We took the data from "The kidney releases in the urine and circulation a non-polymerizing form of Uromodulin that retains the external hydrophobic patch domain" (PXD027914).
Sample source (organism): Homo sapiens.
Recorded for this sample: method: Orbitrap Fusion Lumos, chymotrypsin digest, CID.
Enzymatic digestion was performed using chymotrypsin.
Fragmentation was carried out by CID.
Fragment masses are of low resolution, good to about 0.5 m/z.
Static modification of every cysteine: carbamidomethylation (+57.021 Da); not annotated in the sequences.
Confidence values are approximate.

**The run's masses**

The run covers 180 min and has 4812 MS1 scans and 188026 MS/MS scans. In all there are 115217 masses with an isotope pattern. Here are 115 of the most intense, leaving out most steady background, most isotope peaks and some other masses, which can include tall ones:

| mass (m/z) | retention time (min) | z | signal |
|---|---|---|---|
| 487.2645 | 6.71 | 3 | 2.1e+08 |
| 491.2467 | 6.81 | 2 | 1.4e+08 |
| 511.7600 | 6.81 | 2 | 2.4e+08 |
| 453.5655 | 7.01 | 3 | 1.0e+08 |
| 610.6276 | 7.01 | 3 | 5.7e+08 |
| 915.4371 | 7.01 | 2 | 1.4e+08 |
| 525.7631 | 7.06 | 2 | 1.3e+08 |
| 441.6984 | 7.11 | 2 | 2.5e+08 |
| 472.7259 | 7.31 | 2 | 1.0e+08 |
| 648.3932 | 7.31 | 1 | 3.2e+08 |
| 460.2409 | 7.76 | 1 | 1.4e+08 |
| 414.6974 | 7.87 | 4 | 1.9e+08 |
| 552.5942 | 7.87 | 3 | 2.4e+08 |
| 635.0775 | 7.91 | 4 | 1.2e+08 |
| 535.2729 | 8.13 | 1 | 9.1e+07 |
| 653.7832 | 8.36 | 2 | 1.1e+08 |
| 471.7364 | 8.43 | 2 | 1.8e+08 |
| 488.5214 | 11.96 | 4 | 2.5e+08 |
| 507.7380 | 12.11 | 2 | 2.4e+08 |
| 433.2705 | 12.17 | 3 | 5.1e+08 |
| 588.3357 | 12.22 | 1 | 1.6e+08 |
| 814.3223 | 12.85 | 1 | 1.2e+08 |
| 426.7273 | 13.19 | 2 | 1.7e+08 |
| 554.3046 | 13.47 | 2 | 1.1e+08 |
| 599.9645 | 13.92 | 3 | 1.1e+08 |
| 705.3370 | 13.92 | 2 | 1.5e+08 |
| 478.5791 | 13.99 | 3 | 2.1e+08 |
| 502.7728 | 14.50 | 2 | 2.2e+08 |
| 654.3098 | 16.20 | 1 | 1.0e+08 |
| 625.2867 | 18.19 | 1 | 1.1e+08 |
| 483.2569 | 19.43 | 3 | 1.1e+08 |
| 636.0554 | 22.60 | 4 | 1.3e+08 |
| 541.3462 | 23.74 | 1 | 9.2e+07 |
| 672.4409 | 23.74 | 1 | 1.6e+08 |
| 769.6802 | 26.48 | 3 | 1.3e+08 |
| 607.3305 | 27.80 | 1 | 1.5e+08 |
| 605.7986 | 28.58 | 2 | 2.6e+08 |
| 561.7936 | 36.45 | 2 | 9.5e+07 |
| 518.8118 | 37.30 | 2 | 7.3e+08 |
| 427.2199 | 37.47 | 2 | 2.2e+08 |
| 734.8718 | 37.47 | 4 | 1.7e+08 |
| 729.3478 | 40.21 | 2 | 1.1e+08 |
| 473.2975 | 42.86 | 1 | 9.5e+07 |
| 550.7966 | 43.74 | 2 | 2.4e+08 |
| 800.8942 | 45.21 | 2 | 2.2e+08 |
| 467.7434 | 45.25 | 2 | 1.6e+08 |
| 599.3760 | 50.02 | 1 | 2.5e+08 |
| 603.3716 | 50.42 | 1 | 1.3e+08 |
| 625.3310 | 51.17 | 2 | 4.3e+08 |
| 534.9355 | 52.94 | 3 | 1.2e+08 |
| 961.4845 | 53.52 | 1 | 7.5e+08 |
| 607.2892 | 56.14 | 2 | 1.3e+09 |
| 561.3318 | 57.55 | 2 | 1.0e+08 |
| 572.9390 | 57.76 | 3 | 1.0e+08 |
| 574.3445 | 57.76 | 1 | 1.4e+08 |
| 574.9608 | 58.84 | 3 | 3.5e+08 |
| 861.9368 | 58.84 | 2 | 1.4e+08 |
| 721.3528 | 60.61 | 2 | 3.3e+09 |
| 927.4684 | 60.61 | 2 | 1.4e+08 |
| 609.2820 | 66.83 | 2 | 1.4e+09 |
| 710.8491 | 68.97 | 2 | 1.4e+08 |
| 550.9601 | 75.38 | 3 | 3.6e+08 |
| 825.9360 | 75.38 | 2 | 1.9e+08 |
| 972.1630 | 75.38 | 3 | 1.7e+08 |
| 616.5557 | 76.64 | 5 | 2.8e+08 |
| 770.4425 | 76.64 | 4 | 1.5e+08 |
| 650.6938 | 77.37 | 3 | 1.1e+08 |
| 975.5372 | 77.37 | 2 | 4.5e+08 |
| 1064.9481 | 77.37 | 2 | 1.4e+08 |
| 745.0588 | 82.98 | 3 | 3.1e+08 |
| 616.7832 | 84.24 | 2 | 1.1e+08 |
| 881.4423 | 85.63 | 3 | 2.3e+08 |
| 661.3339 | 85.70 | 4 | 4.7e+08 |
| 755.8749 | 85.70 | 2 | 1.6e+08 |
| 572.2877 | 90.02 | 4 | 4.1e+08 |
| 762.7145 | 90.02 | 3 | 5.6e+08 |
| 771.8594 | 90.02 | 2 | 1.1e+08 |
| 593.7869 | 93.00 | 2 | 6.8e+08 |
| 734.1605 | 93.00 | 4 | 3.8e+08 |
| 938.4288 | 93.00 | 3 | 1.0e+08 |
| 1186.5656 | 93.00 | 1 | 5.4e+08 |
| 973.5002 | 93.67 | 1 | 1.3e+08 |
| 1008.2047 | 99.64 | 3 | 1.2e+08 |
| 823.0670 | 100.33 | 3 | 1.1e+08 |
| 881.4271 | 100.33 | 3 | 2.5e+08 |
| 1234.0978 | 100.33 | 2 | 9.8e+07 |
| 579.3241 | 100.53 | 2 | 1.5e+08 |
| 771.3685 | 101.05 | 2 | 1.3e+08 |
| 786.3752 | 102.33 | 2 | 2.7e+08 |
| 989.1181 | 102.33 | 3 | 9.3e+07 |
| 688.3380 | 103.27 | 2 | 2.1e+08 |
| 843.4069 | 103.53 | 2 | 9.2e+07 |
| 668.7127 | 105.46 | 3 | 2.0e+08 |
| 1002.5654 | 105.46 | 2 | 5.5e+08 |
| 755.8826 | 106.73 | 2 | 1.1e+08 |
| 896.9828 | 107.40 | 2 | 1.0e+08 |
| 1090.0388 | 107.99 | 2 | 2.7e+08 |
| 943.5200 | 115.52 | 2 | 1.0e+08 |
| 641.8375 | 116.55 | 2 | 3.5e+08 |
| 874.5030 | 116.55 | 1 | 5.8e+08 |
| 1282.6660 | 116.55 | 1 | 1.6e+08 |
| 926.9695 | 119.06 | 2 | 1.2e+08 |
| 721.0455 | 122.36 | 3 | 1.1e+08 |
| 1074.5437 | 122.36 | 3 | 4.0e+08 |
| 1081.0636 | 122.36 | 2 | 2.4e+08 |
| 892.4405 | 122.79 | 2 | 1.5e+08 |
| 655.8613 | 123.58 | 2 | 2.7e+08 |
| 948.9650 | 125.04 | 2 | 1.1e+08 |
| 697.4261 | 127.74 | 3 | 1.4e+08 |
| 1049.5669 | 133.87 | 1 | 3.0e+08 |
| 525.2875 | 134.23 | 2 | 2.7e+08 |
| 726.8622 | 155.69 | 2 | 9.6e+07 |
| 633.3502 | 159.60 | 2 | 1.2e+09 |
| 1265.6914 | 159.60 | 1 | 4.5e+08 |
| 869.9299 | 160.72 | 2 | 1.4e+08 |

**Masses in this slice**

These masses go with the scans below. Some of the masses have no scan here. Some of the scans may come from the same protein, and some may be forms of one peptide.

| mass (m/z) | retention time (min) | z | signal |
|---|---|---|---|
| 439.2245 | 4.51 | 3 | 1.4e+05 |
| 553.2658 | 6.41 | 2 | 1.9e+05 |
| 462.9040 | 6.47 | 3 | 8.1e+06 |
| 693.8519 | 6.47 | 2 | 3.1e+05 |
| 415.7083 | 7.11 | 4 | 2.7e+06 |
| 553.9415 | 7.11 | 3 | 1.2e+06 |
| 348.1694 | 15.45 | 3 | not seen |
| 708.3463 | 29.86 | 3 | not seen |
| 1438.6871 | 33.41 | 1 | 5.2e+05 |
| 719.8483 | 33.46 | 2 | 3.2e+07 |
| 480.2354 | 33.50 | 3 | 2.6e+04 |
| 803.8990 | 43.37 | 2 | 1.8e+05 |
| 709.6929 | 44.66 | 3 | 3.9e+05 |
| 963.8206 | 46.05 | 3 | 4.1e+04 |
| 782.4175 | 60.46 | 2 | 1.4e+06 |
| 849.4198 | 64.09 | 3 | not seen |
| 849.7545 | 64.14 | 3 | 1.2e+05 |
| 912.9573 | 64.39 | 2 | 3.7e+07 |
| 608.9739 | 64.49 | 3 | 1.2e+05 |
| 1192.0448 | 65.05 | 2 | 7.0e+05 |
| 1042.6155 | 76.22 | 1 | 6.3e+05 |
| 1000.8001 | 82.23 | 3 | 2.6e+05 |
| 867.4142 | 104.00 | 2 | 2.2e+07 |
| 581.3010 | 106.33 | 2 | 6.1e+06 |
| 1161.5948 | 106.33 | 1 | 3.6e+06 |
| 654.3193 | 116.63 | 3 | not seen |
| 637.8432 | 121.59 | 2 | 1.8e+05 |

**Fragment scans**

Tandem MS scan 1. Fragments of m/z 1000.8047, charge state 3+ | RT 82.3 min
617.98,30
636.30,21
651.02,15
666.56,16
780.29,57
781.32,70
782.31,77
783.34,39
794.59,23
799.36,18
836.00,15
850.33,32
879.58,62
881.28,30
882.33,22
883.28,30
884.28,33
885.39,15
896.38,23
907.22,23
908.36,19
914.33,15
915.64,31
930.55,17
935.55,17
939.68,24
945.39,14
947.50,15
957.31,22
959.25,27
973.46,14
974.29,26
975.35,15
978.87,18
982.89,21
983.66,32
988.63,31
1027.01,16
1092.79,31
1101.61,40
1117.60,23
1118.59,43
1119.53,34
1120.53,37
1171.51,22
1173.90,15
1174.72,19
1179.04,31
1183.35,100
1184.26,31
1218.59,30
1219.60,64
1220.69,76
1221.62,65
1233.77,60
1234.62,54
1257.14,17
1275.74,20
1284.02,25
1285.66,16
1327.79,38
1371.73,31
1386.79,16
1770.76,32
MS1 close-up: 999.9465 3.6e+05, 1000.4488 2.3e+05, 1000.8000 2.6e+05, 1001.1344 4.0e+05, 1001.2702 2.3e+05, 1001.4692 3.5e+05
Peptide call: SESGQGVTARNFPPSQDASGDLYTTSSQL (99%)
From: Immunoglobulin heavy constant alpha 1 (IGHA1, P01876)
Annotation: b23++ 1183.35 | b24++ 1233.77 | b22++ 1101.61 | b26++ 1327.79 | y22++ 1179.04 | b18++ 915.64 | y20++ 1092.79 | b12++ 617.98 | b19++ 959.25 | b25++ 1284.02 | y11 1171.51 | y6 636.30 | y7 799.36 | b13++ 666.56 | a10 945.39 | b10 973.46

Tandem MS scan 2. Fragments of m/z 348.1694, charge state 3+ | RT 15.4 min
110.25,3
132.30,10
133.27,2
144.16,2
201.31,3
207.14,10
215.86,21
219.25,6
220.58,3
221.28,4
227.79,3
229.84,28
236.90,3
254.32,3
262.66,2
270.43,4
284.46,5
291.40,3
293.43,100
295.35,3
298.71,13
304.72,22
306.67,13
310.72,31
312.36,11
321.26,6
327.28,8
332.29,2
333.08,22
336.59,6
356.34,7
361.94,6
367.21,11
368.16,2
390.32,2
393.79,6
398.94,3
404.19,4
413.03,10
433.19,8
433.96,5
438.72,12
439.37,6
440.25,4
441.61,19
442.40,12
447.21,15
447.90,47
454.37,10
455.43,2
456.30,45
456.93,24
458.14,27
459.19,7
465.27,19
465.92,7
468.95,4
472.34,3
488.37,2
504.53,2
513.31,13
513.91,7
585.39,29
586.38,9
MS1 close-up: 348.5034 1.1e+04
Peptide call: CCHPRLSL (99%)
From: Immunoglobulin heavy constant alpha 1 (IGHA1, P01876) (or a close relative)
Annotation: y5++ 293.43 | b7++ 456.30 | y5 585.39 | b3++ 229.84 | b3 458.14 | b7+++ 304.72 | y7++ 441.61 | b7-H2O++ 447.21 | y1 132.30 | b6++ 413.03 | y5 isotope 586.38 | b3 isotope 459.19 | y2 219.25 | y4 488.37 | y3 332.29

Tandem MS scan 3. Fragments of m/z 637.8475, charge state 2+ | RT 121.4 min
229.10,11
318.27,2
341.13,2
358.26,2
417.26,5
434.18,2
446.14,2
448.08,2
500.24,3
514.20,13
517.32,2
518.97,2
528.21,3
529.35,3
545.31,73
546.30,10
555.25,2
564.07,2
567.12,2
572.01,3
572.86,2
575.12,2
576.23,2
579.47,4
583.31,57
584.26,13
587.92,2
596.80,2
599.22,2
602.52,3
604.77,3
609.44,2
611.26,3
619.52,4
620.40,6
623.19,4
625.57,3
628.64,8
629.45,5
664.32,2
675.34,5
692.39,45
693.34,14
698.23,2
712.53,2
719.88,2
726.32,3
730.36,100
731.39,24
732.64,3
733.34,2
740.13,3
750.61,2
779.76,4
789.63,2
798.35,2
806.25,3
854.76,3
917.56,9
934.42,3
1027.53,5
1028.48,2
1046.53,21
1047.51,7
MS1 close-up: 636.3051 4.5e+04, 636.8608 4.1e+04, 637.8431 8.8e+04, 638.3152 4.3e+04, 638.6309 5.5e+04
Peptide call: LVQGFFPQEPL (90%)
From: Immunoglobulin heavy constant alpha 1 (IGHA1, P01876) (or a close relative)
Annotation: y6 730.36 | b5 545.31 | y5 583.31 | b6 692.39 | y6 isotope 731.39 | b9 1046.53 | b6 isotope 693.34 | y5 isotope 584.26 | y2 229.10 | b5 isotope 546.30 | b8 917.56 | precursor-H2O++ 628.64 | b9 isotope 1047.51 | b6-NH3 675.34 | b5-NH3 528.21 | y8 934.42 | y3 358.26 | a5 517.32

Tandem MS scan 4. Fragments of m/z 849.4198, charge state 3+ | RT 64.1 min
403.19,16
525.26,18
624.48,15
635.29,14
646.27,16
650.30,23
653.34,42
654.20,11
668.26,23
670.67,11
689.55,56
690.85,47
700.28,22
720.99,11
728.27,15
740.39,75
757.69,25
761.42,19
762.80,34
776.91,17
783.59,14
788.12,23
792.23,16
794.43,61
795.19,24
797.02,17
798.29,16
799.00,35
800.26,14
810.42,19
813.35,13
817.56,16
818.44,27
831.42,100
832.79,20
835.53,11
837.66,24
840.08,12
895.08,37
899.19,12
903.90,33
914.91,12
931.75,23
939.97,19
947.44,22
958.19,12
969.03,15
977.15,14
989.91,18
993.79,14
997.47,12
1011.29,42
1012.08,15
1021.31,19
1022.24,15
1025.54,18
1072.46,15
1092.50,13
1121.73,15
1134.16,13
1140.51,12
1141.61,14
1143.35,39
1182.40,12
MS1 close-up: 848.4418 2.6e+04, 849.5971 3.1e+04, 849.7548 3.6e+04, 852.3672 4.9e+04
Peptide call: TCTAAYPESKTPLTATLSKSGNTF (99%)
From: Immunoglobulin heavy constant alpha 1 (IGHA1, P01876)
Annotation: y7 740.39 | b23+++ 794.43 | b19++ 1011.29 | y6 653.34 | y22++ 1143.35 | b17-H2O++ 895.08 | y22+++ 762.80 | b17++ 903.90 | b6-H2O 650.30 | b6 668.26 | b18++ 947.44 | y18++ 939.97 | b14++ 761.42 | y10 1025.54 | y5 525.26 | b15++ 797.02 | y6-H2O 635.29 | y15++ 783.59 | y21++ or b10-NH3 1092.50 | b22++ 1140.51 | y6 isotope 654.20

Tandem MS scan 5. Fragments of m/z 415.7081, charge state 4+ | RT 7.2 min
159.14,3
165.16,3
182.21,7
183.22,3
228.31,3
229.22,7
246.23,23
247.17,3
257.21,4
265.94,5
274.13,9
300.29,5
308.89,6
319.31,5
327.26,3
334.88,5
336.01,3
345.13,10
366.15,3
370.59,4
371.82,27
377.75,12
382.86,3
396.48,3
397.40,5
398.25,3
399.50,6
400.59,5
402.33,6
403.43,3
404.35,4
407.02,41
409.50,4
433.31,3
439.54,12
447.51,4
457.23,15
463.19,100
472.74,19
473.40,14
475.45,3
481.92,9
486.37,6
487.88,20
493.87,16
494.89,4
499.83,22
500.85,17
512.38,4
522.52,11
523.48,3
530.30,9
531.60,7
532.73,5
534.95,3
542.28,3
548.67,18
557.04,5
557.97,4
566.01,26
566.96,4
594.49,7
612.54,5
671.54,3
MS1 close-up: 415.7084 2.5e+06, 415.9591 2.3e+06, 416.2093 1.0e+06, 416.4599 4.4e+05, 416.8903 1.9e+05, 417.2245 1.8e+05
Peptide call: CLAGKSVTCHVKHY (99%)
From: Immunoglobulin heavy constant alpha 1 (IGHA1, P01876)
Annotation: y12+++ 463.19 | y9++ 566.01 | a2 246.23 | y7++ 472.74 | b13+++ 493.87 | y9+++ 377.75 | y11+++ 439.54 | y8++ 522.52 | b3 345.13 | b2 274.13 | b5 530.30 | y1 182.21 | b4 402.33

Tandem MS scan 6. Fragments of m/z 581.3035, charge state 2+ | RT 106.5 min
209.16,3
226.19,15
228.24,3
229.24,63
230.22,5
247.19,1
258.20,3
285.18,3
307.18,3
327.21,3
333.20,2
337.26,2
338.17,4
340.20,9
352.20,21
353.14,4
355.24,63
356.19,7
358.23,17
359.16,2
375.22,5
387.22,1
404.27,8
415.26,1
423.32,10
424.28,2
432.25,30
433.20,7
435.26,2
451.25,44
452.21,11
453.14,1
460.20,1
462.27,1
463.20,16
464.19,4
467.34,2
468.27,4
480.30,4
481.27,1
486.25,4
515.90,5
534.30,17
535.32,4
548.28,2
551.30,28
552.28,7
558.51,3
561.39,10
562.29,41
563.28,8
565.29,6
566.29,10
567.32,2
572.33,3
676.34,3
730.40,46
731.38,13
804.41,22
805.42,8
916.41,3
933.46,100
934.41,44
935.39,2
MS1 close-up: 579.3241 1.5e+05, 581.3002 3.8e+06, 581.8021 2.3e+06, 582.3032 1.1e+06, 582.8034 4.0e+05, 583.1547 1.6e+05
Relative to scan 3, the neutral mass is about 113.09 Da lighter. Recurring here: scan 3's y2, y3 and y6. Moved by the same mass: scan 3's b5 to 432.25 (b4 here), b8 to 804.41 (b7 here), b9 to 933.46 (b8 here).
Peptide call: VQGFFPQEPL (95%)
From: Immunoglobulin heavy constant alpha 1 (IGHA1, P01876) (or a close relative)
Annotation: b8 933.46 | y2 229.24 | y6 730.40 | b5-NH3 562.29 | b4 432.25 | a5 551.30 | b7 804.41 | y3 358.23 | y6 isotope 731.38 | y5-NH3 566.29 | b5-H2O 561.39 | y3-H2O 340.20 | b5-NH3 isotope 563.28 | b7 isotope 805.42 | a4 404.27 | b4 isotope 433.20 | y5-H2O 565.29 | y4-H2O 468.27 | y4 486.25 | precursor-H2O++ 572.33 | b6 676.34 | b2 228.24 | b3 285.18 | y3 isotope 359.16 | y5-NH3 isotope 567.32 | b4-NH3 415.26

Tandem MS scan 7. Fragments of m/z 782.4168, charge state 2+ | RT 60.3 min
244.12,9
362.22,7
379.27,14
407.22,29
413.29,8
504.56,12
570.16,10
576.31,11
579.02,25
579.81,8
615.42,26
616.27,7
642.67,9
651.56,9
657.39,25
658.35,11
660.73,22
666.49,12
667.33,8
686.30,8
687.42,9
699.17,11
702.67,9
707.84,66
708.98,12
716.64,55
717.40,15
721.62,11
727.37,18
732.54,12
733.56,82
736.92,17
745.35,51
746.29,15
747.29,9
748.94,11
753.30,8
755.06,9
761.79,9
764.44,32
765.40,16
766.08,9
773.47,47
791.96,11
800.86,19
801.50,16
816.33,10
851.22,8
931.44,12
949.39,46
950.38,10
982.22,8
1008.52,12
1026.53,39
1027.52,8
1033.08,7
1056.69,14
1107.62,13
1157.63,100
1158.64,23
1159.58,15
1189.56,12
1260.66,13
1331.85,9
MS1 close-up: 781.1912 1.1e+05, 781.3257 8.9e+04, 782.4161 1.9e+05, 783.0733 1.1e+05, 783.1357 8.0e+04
Peptide call: TAAYPESKTPLTATL (99%)
From: Immunoglobulin heavy constant alpha 1 (IGHA1, P01876)
Annotation: y11 1157.63 | y7 or b14++ 716.64 | precursor-H2O++ 773.47 | b9 949.39 | b4 407.22 | y6 615.42 | y11 isotope 1158.64 | a4 379.27 | b12 1260.66 | b9-H2O or y9 931.44 | b13++ 666.49 | b9 isotope 950.38 | b3 244.12

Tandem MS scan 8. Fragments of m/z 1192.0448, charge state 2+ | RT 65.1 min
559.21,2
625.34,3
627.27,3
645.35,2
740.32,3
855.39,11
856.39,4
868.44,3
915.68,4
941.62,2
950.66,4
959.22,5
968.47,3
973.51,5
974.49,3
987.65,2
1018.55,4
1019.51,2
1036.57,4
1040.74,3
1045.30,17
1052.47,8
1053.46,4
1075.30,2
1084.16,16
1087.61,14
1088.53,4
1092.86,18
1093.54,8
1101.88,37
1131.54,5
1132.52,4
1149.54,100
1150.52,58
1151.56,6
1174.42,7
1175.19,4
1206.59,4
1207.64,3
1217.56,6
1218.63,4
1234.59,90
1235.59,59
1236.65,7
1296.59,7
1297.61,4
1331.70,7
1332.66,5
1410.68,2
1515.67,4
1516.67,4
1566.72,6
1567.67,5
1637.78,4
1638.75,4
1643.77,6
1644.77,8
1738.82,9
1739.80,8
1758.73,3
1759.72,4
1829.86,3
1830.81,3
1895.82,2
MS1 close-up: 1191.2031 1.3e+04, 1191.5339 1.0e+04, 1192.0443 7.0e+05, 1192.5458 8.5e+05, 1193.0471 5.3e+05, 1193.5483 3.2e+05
Peptide call: SESGQGVTARNFPPSQDASGDLY (99%)
From: Immunoglobulin heavy constant alpha 1 (IGHA1, P01876)
Annotation: y11 1149.54 | b12 1234.59 | b12 isotope 1235.59 | y11 isotope 1150.52 | b22++ 1101.88 | b22-H2O++ or b22-NH3++ 1092.86 | b21++ 1045.30 | y21++ 1084.16 | b11 1087.61 | y16 1738.82 | y16 isotope 1739.80 | y10 1052.47 | y12 1296.59 | b13 1331.70 | y14 1566.72 | b16 1643.77 | b12-NH3 1217.56 | b10 973.51 | b13 isotope 1332.66 | y11-H2O 1131.54 | y14 isotope 1567.67 | b15 1515.67 | b15 isotope 1516.67 | b17 isotope 1759.72 | b11 isotope 1088.53 | y12 isotope 1297.61 | a12 1206.59 | y10 isotope 1053.46 | b12-NH3 isotope 1218.63 | y15 isotope 1638.75 | y15 1637.78 | b17 1758.73 | b18 isotope 1830.81 | b7-H2O 627.27 | y7 740.32 | y6 625.34 | y8 868.44 | b18 1829.86 | b10 isotope 974.49 | b7 645.35

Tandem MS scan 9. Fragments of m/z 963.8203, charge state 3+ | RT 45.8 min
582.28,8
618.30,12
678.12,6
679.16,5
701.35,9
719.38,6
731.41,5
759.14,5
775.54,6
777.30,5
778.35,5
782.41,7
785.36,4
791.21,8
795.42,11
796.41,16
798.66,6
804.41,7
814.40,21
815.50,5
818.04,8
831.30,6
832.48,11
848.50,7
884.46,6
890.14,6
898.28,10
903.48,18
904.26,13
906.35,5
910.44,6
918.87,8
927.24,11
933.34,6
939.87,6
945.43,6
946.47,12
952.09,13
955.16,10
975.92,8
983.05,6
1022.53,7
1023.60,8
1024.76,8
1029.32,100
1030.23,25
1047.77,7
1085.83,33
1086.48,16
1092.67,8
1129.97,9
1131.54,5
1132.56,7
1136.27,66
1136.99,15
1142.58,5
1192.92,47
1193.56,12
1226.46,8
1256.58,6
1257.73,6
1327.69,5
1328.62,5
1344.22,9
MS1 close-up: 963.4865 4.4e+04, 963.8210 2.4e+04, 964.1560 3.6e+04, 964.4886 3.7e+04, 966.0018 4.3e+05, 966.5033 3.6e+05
Peptide call: TTSSQLTLPATQCLAGKSVTCHVKHY via the M+1 peak (85%)
From: Immunoglobulin heavy constant alpha 1 (IGHA1, P01876)
Annotation: y18++ 1029.32 | y20++ 1136.27 | y21++ 1192.92 | y19++ 1085.83 | b8-H2O 814.40 | b25+++ 903.48 | b6 618.30 | y21+++ 795.42 | b8 832.48 | b7-H2O 701.35 | b20++ 1023.60 | b7 719.38

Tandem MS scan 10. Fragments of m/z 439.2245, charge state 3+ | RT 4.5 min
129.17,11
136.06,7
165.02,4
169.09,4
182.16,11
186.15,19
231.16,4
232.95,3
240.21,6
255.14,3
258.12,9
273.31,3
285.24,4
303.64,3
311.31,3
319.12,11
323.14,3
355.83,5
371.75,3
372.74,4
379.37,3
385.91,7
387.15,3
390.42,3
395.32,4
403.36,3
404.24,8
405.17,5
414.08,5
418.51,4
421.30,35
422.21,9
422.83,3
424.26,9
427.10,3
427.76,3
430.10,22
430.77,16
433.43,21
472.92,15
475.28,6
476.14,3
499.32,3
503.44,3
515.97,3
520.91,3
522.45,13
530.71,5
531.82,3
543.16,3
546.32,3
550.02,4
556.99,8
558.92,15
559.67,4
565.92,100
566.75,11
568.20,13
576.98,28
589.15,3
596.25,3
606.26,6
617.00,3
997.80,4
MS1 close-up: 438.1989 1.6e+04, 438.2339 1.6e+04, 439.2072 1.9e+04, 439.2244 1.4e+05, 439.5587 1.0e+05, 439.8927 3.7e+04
Compared with scan 5, this peptide measures about 344.15 Da lighter. Shared peaks include that scan's y1, y7++, y8++ and y9++. Moved by the same mass: that scan's b5 to 186.15 (b2 here).
Peptide call: GKSVTCHVKHY (99%)
From: Immunoglobulin heavy constant alpha 1 (IGHA1, P01876) (or a close relative)
Annotation: y9++ 565.92 | y3-NH3 430.10 | precursor-H2O+++ 433.43 | b2 186.15 | y7++ 472.92 | b10-H2O++ 558.92 | y8++ 522.45 | b10++ 568.20 | y1 182.16 | y2 319.12 | y9-H2O++ 556.99 | b7++ 385.91 | immonium Y 136.06 | b2-NH3 169.09 | y4 546.32 | b3-H2O 255.14 | b9++ 499.32

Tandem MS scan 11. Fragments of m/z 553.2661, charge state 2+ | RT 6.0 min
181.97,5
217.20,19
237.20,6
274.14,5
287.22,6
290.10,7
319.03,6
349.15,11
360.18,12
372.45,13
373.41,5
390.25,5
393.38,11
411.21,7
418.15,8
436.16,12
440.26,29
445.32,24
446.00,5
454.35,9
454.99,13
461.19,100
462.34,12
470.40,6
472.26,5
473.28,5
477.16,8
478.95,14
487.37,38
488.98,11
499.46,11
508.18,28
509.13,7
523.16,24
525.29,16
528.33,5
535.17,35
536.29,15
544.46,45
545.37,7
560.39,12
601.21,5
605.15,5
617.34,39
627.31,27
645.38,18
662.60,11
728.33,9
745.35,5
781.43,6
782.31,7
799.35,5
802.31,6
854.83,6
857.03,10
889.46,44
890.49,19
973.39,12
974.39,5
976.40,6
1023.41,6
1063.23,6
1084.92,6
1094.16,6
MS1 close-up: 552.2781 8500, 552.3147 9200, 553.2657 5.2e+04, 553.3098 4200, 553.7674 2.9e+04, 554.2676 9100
Against scan 8, this peptide measures about 1277.56 Da lighter. Recurring here: that scan's b7 and b10. Shifted by that mass, divided by the ion's charge: scan 8's y15 to 360.18 (y3 here), y16 to 461.19 (y4 here), y21++ to 445.32 (y9++ here).
Peptide call: SESGQGVTARN (99%)
From: Immunoglobulin heavy constant alpha 1 (IGHA1, P01876)
Annotation: y4 461.19 | precursor-H2O++ 544.46 | y9 889.46 | y6 617.34 | b10++ 487.37 | b7-H2O 627.31 | y9++ 445.32 | y9 isotope 890.49 | b2 217.20 | b7 645.38 | y5 560.39 | y4 isotope 462.34 | y3 360.18 | b10 973.39 | b5 488.98 | b8-H2O or y7-NH3 728.33 | y8 802.31 | b6-H2O 528.33 | b5-NH3 472.26 | b10 isotope 974.39 | b9-H2O 799.35 | y7 745.35

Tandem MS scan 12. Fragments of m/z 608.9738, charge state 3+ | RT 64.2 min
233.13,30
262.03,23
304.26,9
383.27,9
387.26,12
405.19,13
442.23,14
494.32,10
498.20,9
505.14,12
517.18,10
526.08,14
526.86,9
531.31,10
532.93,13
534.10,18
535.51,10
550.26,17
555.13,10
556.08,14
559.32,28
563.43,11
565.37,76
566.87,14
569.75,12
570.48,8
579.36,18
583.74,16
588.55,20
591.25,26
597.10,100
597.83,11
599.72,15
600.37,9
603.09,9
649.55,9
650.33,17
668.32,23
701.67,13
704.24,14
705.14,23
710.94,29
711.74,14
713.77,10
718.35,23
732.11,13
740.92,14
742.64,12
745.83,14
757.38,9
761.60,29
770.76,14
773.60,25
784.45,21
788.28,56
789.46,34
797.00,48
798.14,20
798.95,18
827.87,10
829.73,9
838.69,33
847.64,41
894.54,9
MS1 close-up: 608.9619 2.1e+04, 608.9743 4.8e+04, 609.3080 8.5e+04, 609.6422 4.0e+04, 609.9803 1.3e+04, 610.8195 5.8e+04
Against scan 7, this peptide measures about 261.08 Da heavier. Shifted by that mass, divided by the ion's charge: that scan's b3 to 505.14 (b5 here), b4 to 668.32 (b6 here), b13++ to 797.00 (b15++ here).
Peptide call: TCTAAYPESKTPLTATL (99%)
From: Immunoglobulin heavy constant alpha 1 (IGHA1, P01876)
Annotation: b15++ 797.00 | b16++ 847.64 | y2 233.13 | b14++ 761.60 | b13++ 710.94 | b6 668.32 | b2 262.03 | y11++ 579.36 | y14++ 732.11 | y4 405.19 | b5 505.14 | b10++ 555.13 | y3 304.26 | precursor-H2O+++ 603.09

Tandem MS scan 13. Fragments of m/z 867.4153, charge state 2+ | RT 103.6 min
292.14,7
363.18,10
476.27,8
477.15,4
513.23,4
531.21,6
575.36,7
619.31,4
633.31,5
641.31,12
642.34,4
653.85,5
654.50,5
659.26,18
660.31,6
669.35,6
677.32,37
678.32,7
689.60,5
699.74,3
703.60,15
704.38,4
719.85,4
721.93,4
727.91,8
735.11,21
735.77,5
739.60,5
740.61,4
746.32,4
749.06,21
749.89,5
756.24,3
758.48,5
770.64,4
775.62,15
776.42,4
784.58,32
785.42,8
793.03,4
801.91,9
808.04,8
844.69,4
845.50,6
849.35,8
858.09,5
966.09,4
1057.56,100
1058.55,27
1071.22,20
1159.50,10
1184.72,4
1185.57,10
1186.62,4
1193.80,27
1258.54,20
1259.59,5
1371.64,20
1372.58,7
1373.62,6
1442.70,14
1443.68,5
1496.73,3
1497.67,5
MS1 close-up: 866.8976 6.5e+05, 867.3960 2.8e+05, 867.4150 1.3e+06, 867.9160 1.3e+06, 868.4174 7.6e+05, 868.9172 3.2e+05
Peptide call: SLCSTQPDGNVVIACL (99%)
From: Immunoglobulin heavy constant alpha 1 (IGHA1, P01876)
Annotation: y10 1057.56 | b6 677.32 | y10 isotope 1058.55 | b13 1371.64 | b12 1258.54 | b6-H2O 659.26 | b14 1442.70 | y3 363.18 | b11 1159.50 | y11 1185.57 | y4 476.27 | y5 575.36 | y2 292.14 | b13 isotope 1372.58 | b6 isotope 678.32 | y8 845.50 | b5-H2O 531.21 | b12 isotope 1259.59 | b14 isotope 1443.68 | y11 isotope 1186.62 | a7 746.32

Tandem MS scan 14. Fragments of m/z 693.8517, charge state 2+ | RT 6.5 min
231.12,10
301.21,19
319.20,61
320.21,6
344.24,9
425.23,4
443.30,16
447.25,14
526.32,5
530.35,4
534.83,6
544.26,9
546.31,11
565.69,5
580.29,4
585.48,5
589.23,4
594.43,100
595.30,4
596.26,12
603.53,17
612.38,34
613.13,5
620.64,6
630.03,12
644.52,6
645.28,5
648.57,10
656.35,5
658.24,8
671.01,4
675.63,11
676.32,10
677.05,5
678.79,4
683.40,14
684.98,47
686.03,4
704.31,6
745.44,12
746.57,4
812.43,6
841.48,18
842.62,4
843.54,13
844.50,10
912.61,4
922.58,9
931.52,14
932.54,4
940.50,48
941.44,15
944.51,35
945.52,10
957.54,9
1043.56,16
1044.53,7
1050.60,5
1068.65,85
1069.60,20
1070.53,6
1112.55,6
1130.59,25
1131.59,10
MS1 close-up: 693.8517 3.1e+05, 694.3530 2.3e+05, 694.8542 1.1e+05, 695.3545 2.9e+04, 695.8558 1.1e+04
Compared with scan 10, this peptide measures about 71.04 Da heavier. The peaks in common include scan 10's y2 and y4. Moved by the same mass, divided by the ion's charge: that scan's b9++ to 534.83 (b10++ here), b10++ to 603.53 (b11++ here).
Peptide call: AGKSVTCHVKHY (99%)
From: Immunoglobulin heavy constant alpha 1 (IGHA1, P01876)
Annotation: b10 1068.65 | y2 319.20 | b9 940.50 | precursor-H2O++ 684.98 | y7 944.51 | y9 1130.59 | b10 isotope 1069.60 | y2-H2O 301.21 | b8 841.48 | b11++ 603.53 | b5 443.30 | y8 1043.56 | b9 isotope 941.44 | y3 447.25 | y5 683.40 | y6 843.54 | y10++ 630.03 | y4 546.31 | y7 isotope 945.52 | y9 isotope 1131.59 | b6 544.26 | b4 344.24 | b9-H2O 922.58 | y8 isotope 1044.53 | b10++ 534.83 | y9-H2O 1112.55 | b7 704.31 | b10-H2O 1050.60 | b6-H2O 526.32 | b8 isotope 842.62 | b5-H2O 425.23 | a9 912.61

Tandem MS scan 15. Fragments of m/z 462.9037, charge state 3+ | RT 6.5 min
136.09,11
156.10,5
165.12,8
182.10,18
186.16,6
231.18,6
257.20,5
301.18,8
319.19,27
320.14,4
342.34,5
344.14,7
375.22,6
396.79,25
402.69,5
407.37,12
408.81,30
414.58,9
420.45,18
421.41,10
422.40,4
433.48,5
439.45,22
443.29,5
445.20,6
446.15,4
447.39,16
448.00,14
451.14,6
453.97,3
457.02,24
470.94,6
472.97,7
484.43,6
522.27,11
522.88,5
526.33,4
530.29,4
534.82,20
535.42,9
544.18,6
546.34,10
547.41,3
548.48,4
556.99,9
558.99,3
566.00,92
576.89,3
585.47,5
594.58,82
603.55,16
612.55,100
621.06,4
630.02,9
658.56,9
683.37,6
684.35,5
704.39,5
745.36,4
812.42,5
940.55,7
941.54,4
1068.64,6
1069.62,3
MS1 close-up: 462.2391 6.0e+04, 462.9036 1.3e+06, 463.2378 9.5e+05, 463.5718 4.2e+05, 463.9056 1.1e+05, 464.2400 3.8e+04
Same neutral mass as scan 14, in a different charge state and at about the same time. Shared peaks include scan 14's b10, b10++, b11++, y2, y3, y4, y5 and y10++.
Peptide call: AGKSVTCHVKHY (99%)
From: Immunoglobulin heavy constant alpha 1 (IGHA1, P01876)
Annotation: y9++ 566.00 | b11-H2O++ 594.58 | y2 319.19 | precursor-H2O+++ 457.02 | y11+++ 439.45 | b10++ 534.82 | y1 182.10 | y10+++ 420.45 | y3 447.39 | b11++ 603.55 | y8++ 522.27 | immonium Y 136.09 | y4 546.34 | y9-H2O++ 556.99 | y10++ 630.02 | y11++ 658.56 | y2-H2O 301.18 | y7++ 472.97 | b9 940.55 | b4 344.14 | y5 683.37 | b9++ 470.94 | b10 1068.64 | b5 443.29 | b7 704.39 | b3 257.20 | b9 isotope 941.54 | b10 isotope 1069.62 | y4 isotope 547.41

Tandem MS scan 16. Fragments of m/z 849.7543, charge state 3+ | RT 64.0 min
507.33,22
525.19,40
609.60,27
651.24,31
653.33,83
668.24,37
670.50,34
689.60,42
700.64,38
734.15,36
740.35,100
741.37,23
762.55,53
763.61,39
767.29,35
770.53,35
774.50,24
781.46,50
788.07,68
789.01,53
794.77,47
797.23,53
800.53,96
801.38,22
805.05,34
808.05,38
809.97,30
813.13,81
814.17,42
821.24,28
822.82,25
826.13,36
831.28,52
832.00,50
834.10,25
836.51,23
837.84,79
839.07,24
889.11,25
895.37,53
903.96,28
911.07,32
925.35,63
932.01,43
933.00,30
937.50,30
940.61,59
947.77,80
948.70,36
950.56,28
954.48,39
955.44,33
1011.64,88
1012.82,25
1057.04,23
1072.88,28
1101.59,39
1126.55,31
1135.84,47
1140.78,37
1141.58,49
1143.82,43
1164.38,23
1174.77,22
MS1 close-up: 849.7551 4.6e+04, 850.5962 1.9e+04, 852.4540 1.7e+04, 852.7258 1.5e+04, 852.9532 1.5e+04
Peptide call: TCTAAYPESKTPLTATLSKSGNTF via the M+1 peak (90%)
From: Immunoglobulin heavy constant alpha 1 (IGHA1, P01876)
Annotation: y7 740.35 | b19++ 1011.64 | y6 653.33 | b18++ 947.77 | b15++ 797.23 | y5 525.19 | y9 954.48 | b22++ 1140.78 | b6 668.24 | y11 1126.55 | b17++ 903.96 | y15-H2O++ 774.50 | y8-NH3 836.51 | y7 isotope 741.37 | y20++ 1057.04 | y5-H2O 507.33

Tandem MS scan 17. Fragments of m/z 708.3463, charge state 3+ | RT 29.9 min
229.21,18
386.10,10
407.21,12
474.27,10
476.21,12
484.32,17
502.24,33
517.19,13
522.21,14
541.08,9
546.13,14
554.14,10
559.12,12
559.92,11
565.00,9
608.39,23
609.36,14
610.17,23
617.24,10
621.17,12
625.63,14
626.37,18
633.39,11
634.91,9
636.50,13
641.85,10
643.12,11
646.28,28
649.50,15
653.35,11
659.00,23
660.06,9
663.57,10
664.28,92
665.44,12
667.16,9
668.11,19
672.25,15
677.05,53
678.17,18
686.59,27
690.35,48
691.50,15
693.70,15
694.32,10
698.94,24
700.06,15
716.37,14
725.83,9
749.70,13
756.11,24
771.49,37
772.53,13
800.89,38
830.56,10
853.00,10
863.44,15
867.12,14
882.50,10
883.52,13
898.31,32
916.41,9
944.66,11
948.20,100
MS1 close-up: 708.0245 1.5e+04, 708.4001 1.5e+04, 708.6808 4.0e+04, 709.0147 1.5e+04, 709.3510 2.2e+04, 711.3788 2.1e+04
Peptide call: NHGKTFTCTAAYPESKTPL (40%)
From: Immunoglobulin heavy constant alpha 1 (IGHA1, P01876), if the peptide is right
Annotation: b17++ 948.20 | b12++ 677.05 | y7 771.49 | y2 229.21 | y7 isotope 772.53

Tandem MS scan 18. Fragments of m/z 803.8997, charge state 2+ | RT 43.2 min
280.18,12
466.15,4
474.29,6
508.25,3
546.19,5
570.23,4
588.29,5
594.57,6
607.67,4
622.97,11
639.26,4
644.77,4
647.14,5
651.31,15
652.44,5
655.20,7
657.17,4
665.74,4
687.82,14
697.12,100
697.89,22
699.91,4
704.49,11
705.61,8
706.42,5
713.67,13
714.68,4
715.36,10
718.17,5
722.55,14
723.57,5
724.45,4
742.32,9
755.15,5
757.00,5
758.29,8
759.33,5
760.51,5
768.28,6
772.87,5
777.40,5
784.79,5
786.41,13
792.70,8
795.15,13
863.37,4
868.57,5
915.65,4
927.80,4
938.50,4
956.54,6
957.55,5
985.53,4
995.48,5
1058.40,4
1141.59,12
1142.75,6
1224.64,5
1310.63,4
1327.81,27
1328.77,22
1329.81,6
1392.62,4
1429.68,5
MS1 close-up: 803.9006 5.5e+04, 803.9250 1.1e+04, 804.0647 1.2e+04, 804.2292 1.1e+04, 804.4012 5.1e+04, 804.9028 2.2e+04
Peptide call: TLPATQCLAGKSVTC (99%)
From: Immunoglobulin heavy constant alpha 1 (IGHA1, P01876)
Annotation: y13++ 697.12 | b13 1327.81 | b13 isotope 1328.77 | y6 651.31 | y13-H2O++ 687.82 | y7 722.55 | precursor-H2O++ 795.15 | b11 1141.59 | y2 280.18 | y7-H2O 704.49 | b14++ 715.36 | b9 956.54 | b11 isotope 1142.75 | y11 1224.64 | b8-NH3 868.57 | y7 isotope 723.57 | y6 isotope 652.44 | b9 isotope 957.55 | b9-H2O 938.50 | b13-NH3 1310.63 | y13 1392.62

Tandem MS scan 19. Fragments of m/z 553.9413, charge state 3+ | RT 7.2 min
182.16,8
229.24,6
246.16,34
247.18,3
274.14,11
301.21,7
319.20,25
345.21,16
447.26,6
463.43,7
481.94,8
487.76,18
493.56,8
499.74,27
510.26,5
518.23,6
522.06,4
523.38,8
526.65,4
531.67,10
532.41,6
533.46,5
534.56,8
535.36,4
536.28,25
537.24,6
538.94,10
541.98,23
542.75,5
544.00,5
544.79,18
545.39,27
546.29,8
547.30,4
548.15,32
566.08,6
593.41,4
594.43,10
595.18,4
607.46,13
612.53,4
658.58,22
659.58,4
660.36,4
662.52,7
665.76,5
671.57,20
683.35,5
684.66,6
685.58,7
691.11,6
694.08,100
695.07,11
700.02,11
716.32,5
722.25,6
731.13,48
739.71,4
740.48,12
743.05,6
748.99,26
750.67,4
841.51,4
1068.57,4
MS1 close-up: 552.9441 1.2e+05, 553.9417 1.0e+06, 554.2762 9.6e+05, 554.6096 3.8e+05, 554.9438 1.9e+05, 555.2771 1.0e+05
Same neutral mass as scan 5, at another charge and at about the same time. Recurring here: scan 5's b2, b3, y1 and y9++.
Peptide call: CLAGKSVTCHVKHY (99%)
From: Immunoglobulin heavy constant alpha 1 (IGHA1, P01876)
Annotation: y12++ 694.08 | b13-H2O++ 731.13 | a2 246.16 | precursor-H2O+++ 548.15 | y2 319.20 | y11++ 658.58 | b12++ 671.57 | b3 345.21 | b11++ 607.46 | b2 274.14 | y1 182.16 | y2-H2O 301.21 | y9++ 566.08 | y3 447.26 | y5 683.35 | b7 716.32 | y13++ 750.67

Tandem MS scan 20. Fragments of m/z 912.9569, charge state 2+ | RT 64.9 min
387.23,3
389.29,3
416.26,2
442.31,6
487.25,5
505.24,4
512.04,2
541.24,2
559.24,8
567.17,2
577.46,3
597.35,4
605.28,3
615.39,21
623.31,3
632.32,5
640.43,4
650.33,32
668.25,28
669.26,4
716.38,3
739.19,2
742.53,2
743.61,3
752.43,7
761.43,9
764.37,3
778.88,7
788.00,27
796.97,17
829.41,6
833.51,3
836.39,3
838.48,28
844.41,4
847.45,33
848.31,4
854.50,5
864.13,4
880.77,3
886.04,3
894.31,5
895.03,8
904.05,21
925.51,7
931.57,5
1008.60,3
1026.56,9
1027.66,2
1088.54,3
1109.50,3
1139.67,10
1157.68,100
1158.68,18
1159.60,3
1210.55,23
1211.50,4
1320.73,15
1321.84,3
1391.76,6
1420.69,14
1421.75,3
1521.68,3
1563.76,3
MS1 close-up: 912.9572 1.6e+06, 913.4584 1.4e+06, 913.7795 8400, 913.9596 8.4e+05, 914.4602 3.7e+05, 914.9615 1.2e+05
Same neutral mass as scan 12, in a different charge state. Shared peaks include scan 12's b5, b6, b14++, b15++ and b16++.
Peptide call: TCTAAYPESKTPLTATL (99%)
From: Immunoglobulin heavy constant alpha 1 (IGHA1, P01876)
Annotation: y11 1157.68 | b16++ 847.45 | b6-H2O 650.33 | b16-H2O++ 838.48 | b6 668.25 | b15-H2O++ 788.00 | b11 1210.55 | precursor-H2O++ 904.05 | y6 615.39 | y11 isotope 1158.68 | b15++ 796.97 | y12 1320.73 | b13 1420.69 | y11-H2O 1139.67 | b14++ 761.43 | y13 1391.76 | y9 931.57 | b5-H2O 487.25 | b8 894.31 | b5 505.24 | b11 isotope 1211.50 | a6 640.43 | b6 isotope 669.26 | y6-H2O 597.35 | b10 1109.50 | y12 isotope 1321.84 | y4-H2O 387.23 | y7 716.38 | b14 1521.68 | b13 isotope 1421.75 | y15 1563.76 | b4-H2O 416.26

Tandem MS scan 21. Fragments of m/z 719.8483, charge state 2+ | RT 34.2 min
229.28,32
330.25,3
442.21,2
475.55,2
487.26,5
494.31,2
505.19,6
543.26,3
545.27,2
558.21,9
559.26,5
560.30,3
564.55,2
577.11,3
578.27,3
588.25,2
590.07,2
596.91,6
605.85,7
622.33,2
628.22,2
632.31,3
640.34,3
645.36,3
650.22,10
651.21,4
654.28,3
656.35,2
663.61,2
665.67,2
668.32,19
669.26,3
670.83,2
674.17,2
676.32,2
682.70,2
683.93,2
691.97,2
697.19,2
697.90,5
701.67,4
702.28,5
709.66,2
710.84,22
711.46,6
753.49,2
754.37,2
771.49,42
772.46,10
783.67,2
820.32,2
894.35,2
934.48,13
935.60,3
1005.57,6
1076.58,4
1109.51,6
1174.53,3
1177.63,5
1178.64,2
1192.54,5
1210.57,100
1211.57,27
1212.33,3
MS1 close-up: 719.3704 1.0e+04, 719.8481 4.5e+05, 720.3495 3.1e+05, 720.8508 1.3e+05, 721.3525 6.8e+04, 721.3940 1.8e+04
Against scan 20, this peptide measures about 386.22 Da lighter. Shared peaks include scan 20's b5, b6, b8, b10 and b11. Shifted by that mass: scan 20's y6 to 229.28 (y2 here), y7 to 330.25 (y3 here), y9 to 545.27 (y5 here), y11 to 771.49 (y7 here), y12 to 934.48 (y8 here).
Peptide call: TCTAAYPESKTPL (99%)
From: Immunoglobulin heavy constant alpha 1 (IGHA1, P01876)
Annotation: b11 1210.57 | y7 771.49 | y2 229.28 | b11 isotope 1211.57 | precursor-H2O++ 710.84 | b6 668.32 | y8 934.48 | b6-H2O 650.22 | y7 isotope 772.46 | y9 1005.57 | b10 1109.51 | b5 505.19 | b11-H2O 1192.54 | b5-H2O 487.26 | y11 1177.63 | b6-H2O isotope 651.21 | y10 1076.58 | y3 330.25 | a6 640.34 | b6 isotope 669.26 | y8 isotope 935.60 | y7-H2O 753.49 | y5 545.27 | y11 isotope 1178.64 | b8 894.35 | y6-H2O 656.35

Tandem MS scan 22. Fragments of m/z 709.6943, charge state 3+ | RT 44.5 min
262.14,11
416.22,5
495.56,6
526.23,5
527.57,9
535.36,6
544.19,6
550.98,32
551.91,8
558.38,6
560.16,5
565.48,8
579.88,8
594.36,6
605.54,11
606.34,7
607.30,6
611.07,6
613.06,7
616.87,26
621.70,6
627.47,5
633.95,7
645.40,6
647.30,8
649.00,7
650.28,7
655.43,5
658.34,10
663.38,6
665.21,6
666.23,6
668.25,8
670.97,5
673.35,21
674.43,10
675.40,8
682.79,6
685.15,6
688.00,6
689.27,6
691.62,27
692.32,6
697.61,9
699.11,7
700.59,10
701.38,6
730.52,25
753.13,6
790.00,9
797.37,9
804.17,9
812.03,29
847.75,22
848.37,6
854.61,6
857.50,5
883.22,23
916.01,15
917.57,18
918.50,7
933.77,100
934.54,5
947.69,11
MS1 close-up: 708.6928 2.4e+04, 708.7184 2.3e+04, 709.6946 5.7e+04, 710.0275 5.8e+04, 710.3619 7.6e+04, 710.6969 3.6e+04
Against scan 12, the neutral mass is about 302.16 Da heavier. Shared peaks include that scan's b2, b6 and b15++. Shifted by that mass, divided by the ion's charge: that scan's y2 to 535.36 (y5 here), y11++ to 730.52 (y14++ here), y14++ to 883.22 (y17++ here).
Peptide call: TCTAAYPESKTPLTATLSKS (99%)
From: Immunoglobulin heavy constant alpha 1 (IGHA1, P01876)
Annotation: y18++ 933.77 | y15++ 812.03 | y14++ 730.52 | y17++ 883.22 | y16++ or b16++ 847.75 | y9 917.57 | b2 262.14 | b18++ 947.69 | b15++ 797.37 | b6 668.25 | y9 isotope 918.50 | b6-H2O 650.28 | y5 535.36

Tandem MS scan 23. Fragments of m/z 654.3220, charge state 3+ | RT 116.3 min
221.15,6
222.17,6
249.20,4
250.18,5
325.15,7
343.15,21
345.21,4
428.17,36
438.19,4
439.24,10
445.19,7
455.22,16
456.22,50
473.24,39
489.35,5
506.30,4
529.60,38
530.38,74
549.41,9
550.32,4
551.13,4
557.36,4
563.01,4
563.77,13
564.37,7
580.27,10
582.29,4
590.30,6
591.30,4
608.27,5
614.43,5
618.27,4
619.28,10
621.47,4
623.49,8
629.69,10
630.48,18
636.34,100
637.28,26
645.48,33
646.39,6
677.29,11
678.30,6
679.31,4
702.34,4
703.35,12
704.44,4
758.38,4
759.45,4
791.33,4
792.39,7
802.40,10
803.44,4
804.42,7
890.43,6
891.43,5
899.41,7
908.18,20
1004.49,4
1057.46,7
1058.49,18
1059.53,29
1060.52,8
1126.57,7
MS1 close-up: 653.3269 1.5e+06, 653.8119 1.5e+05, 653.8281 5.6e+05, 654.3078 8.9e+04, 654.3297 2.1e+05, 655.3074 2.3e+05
Relative to scan 13, the neutral mass is about 227.13 Da heavier. Recurring here: scan 13's b6. Moved by the same mass: that scan's y3 to 590.30 (y5 here), y4 to 703.35 (y6 here), y5 to 802.40 (y7 here).
Peptide call: SLCSTQPDGNVVIACLVQ (75%)
From: Immunoglobulin heavy constant alpha 1 (IGHA1, P01876), if the peptide is right
Annotation: b10++ 530.38 | b3-H2O 343.15 | b17++ 908.18 | y6 703.35 | b6 677.29 | b11++ 580.27 | b12++ 629.69 | y7 802.40 | b5 549.41 | y5 590.30 | y6 isotope 704.44 | b5 isotope 550.32 | y7 isotope 803.44

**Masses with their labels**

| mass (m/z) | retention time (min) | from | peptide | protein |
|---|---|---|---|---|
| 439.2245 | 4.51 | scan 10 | GKSVTCHVKHY | IGHA1 (or a close relative) |
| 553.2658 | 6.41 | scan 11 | SESGQGVTARN | IGHA1 |
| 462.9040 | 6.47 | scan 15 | AGKSVTCHVKHY | IGHA1 |
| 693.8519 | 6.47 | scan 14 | AGKSVTCHVKHY | IGHA1 |
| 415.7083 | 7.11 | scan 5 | CLAGKSVTCHVKHY | IGHA1 |
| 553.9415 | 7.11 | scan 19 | CLAGKSVTCHVKHY | IGHA1 |
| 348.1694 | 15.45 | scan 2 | CCHPRLSL | IGHA1 (or a close relative) |
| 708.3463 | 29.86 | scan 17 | NHGKTFTCTAAYPESKTPL (only a guess) | IGHA1, if the peptide is right |
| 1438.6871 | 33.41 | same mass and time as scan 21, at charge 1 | TCTAAYPESKTPL | IGHA1 |
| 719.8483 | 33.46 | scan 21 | TCTAAYPESKTPL | IGHA1 |
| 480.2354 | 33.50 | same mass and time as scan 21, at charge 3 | TCTAAYPESKTPL | IGHA1 |
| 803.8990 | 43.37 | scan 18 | TLPATQCLAGKSVTC | IGHA1 |
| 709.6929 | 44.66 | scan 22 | TCTAAYPESKTPLTATLSKS | IGHA1 |
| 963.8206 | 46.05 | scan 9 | TTSSQLTLPATQCLAGKSVTCHVKHY via the M+1 peak | IGHA1 |
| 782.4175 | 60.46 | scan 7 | TAAYPESKTPLTATL | IGHA1 |
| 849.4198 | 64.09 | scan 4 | TCTAAYPESKTPLTATLSKSGNTF | IGHA1 |
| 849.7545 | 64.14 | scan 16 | TCTAAYPESKTPLTATLSKSGNTF via the M+1 peak | IGHA1 |
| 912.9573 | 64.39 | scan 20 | TCTAAYPESKTPLTATL | IGHA1 |
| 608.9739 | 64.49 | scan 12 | TCTAAYPESKTPLTATL | IGHA1 |
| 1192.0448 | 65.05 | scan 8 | SESGQGVTARNFPPSQDASGDLY | IGHA1 |
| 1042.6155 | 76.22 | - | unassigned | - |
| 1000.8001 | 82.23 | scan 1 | SESGQGVTARNFPPSQDASGDLYTTSSQL | IGHA1 |
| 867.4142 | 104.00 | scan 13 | SLCSTQPDGNVVIACL | IGHA1 |
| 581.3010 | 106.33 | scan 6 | VQGFFPQEPL | IGHA1 (or a close relative) |
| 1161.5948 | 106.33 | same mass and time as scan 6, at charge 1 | VQGFFPQEPL | IGHA1 (or a close relative) |
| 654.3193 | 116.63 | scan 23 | SLCSTQPDGNVVIACLVQ (uncertain) | IGHA1, if the peptide is right |
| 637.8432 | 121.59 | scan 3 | LVQGFFPQEPL | IGHA1 (or a close relative) |

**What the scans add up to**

- Scans 1, 2, 3, 4, 5, 6, 7, 8, 9, 10, 11, 12, 13, 14, 15, 16, 18, 19, 20, 21 and 22: 17 peptides of Immunoglobulin heavy constant alpha 1 (IGHA1, P01876). These scans cover residues 12-37, 42-90, 122-129 and 203-226 of its 398 residues. 4 of the peptides could also come from a close relative. Scans 17 and 23 may belong here too.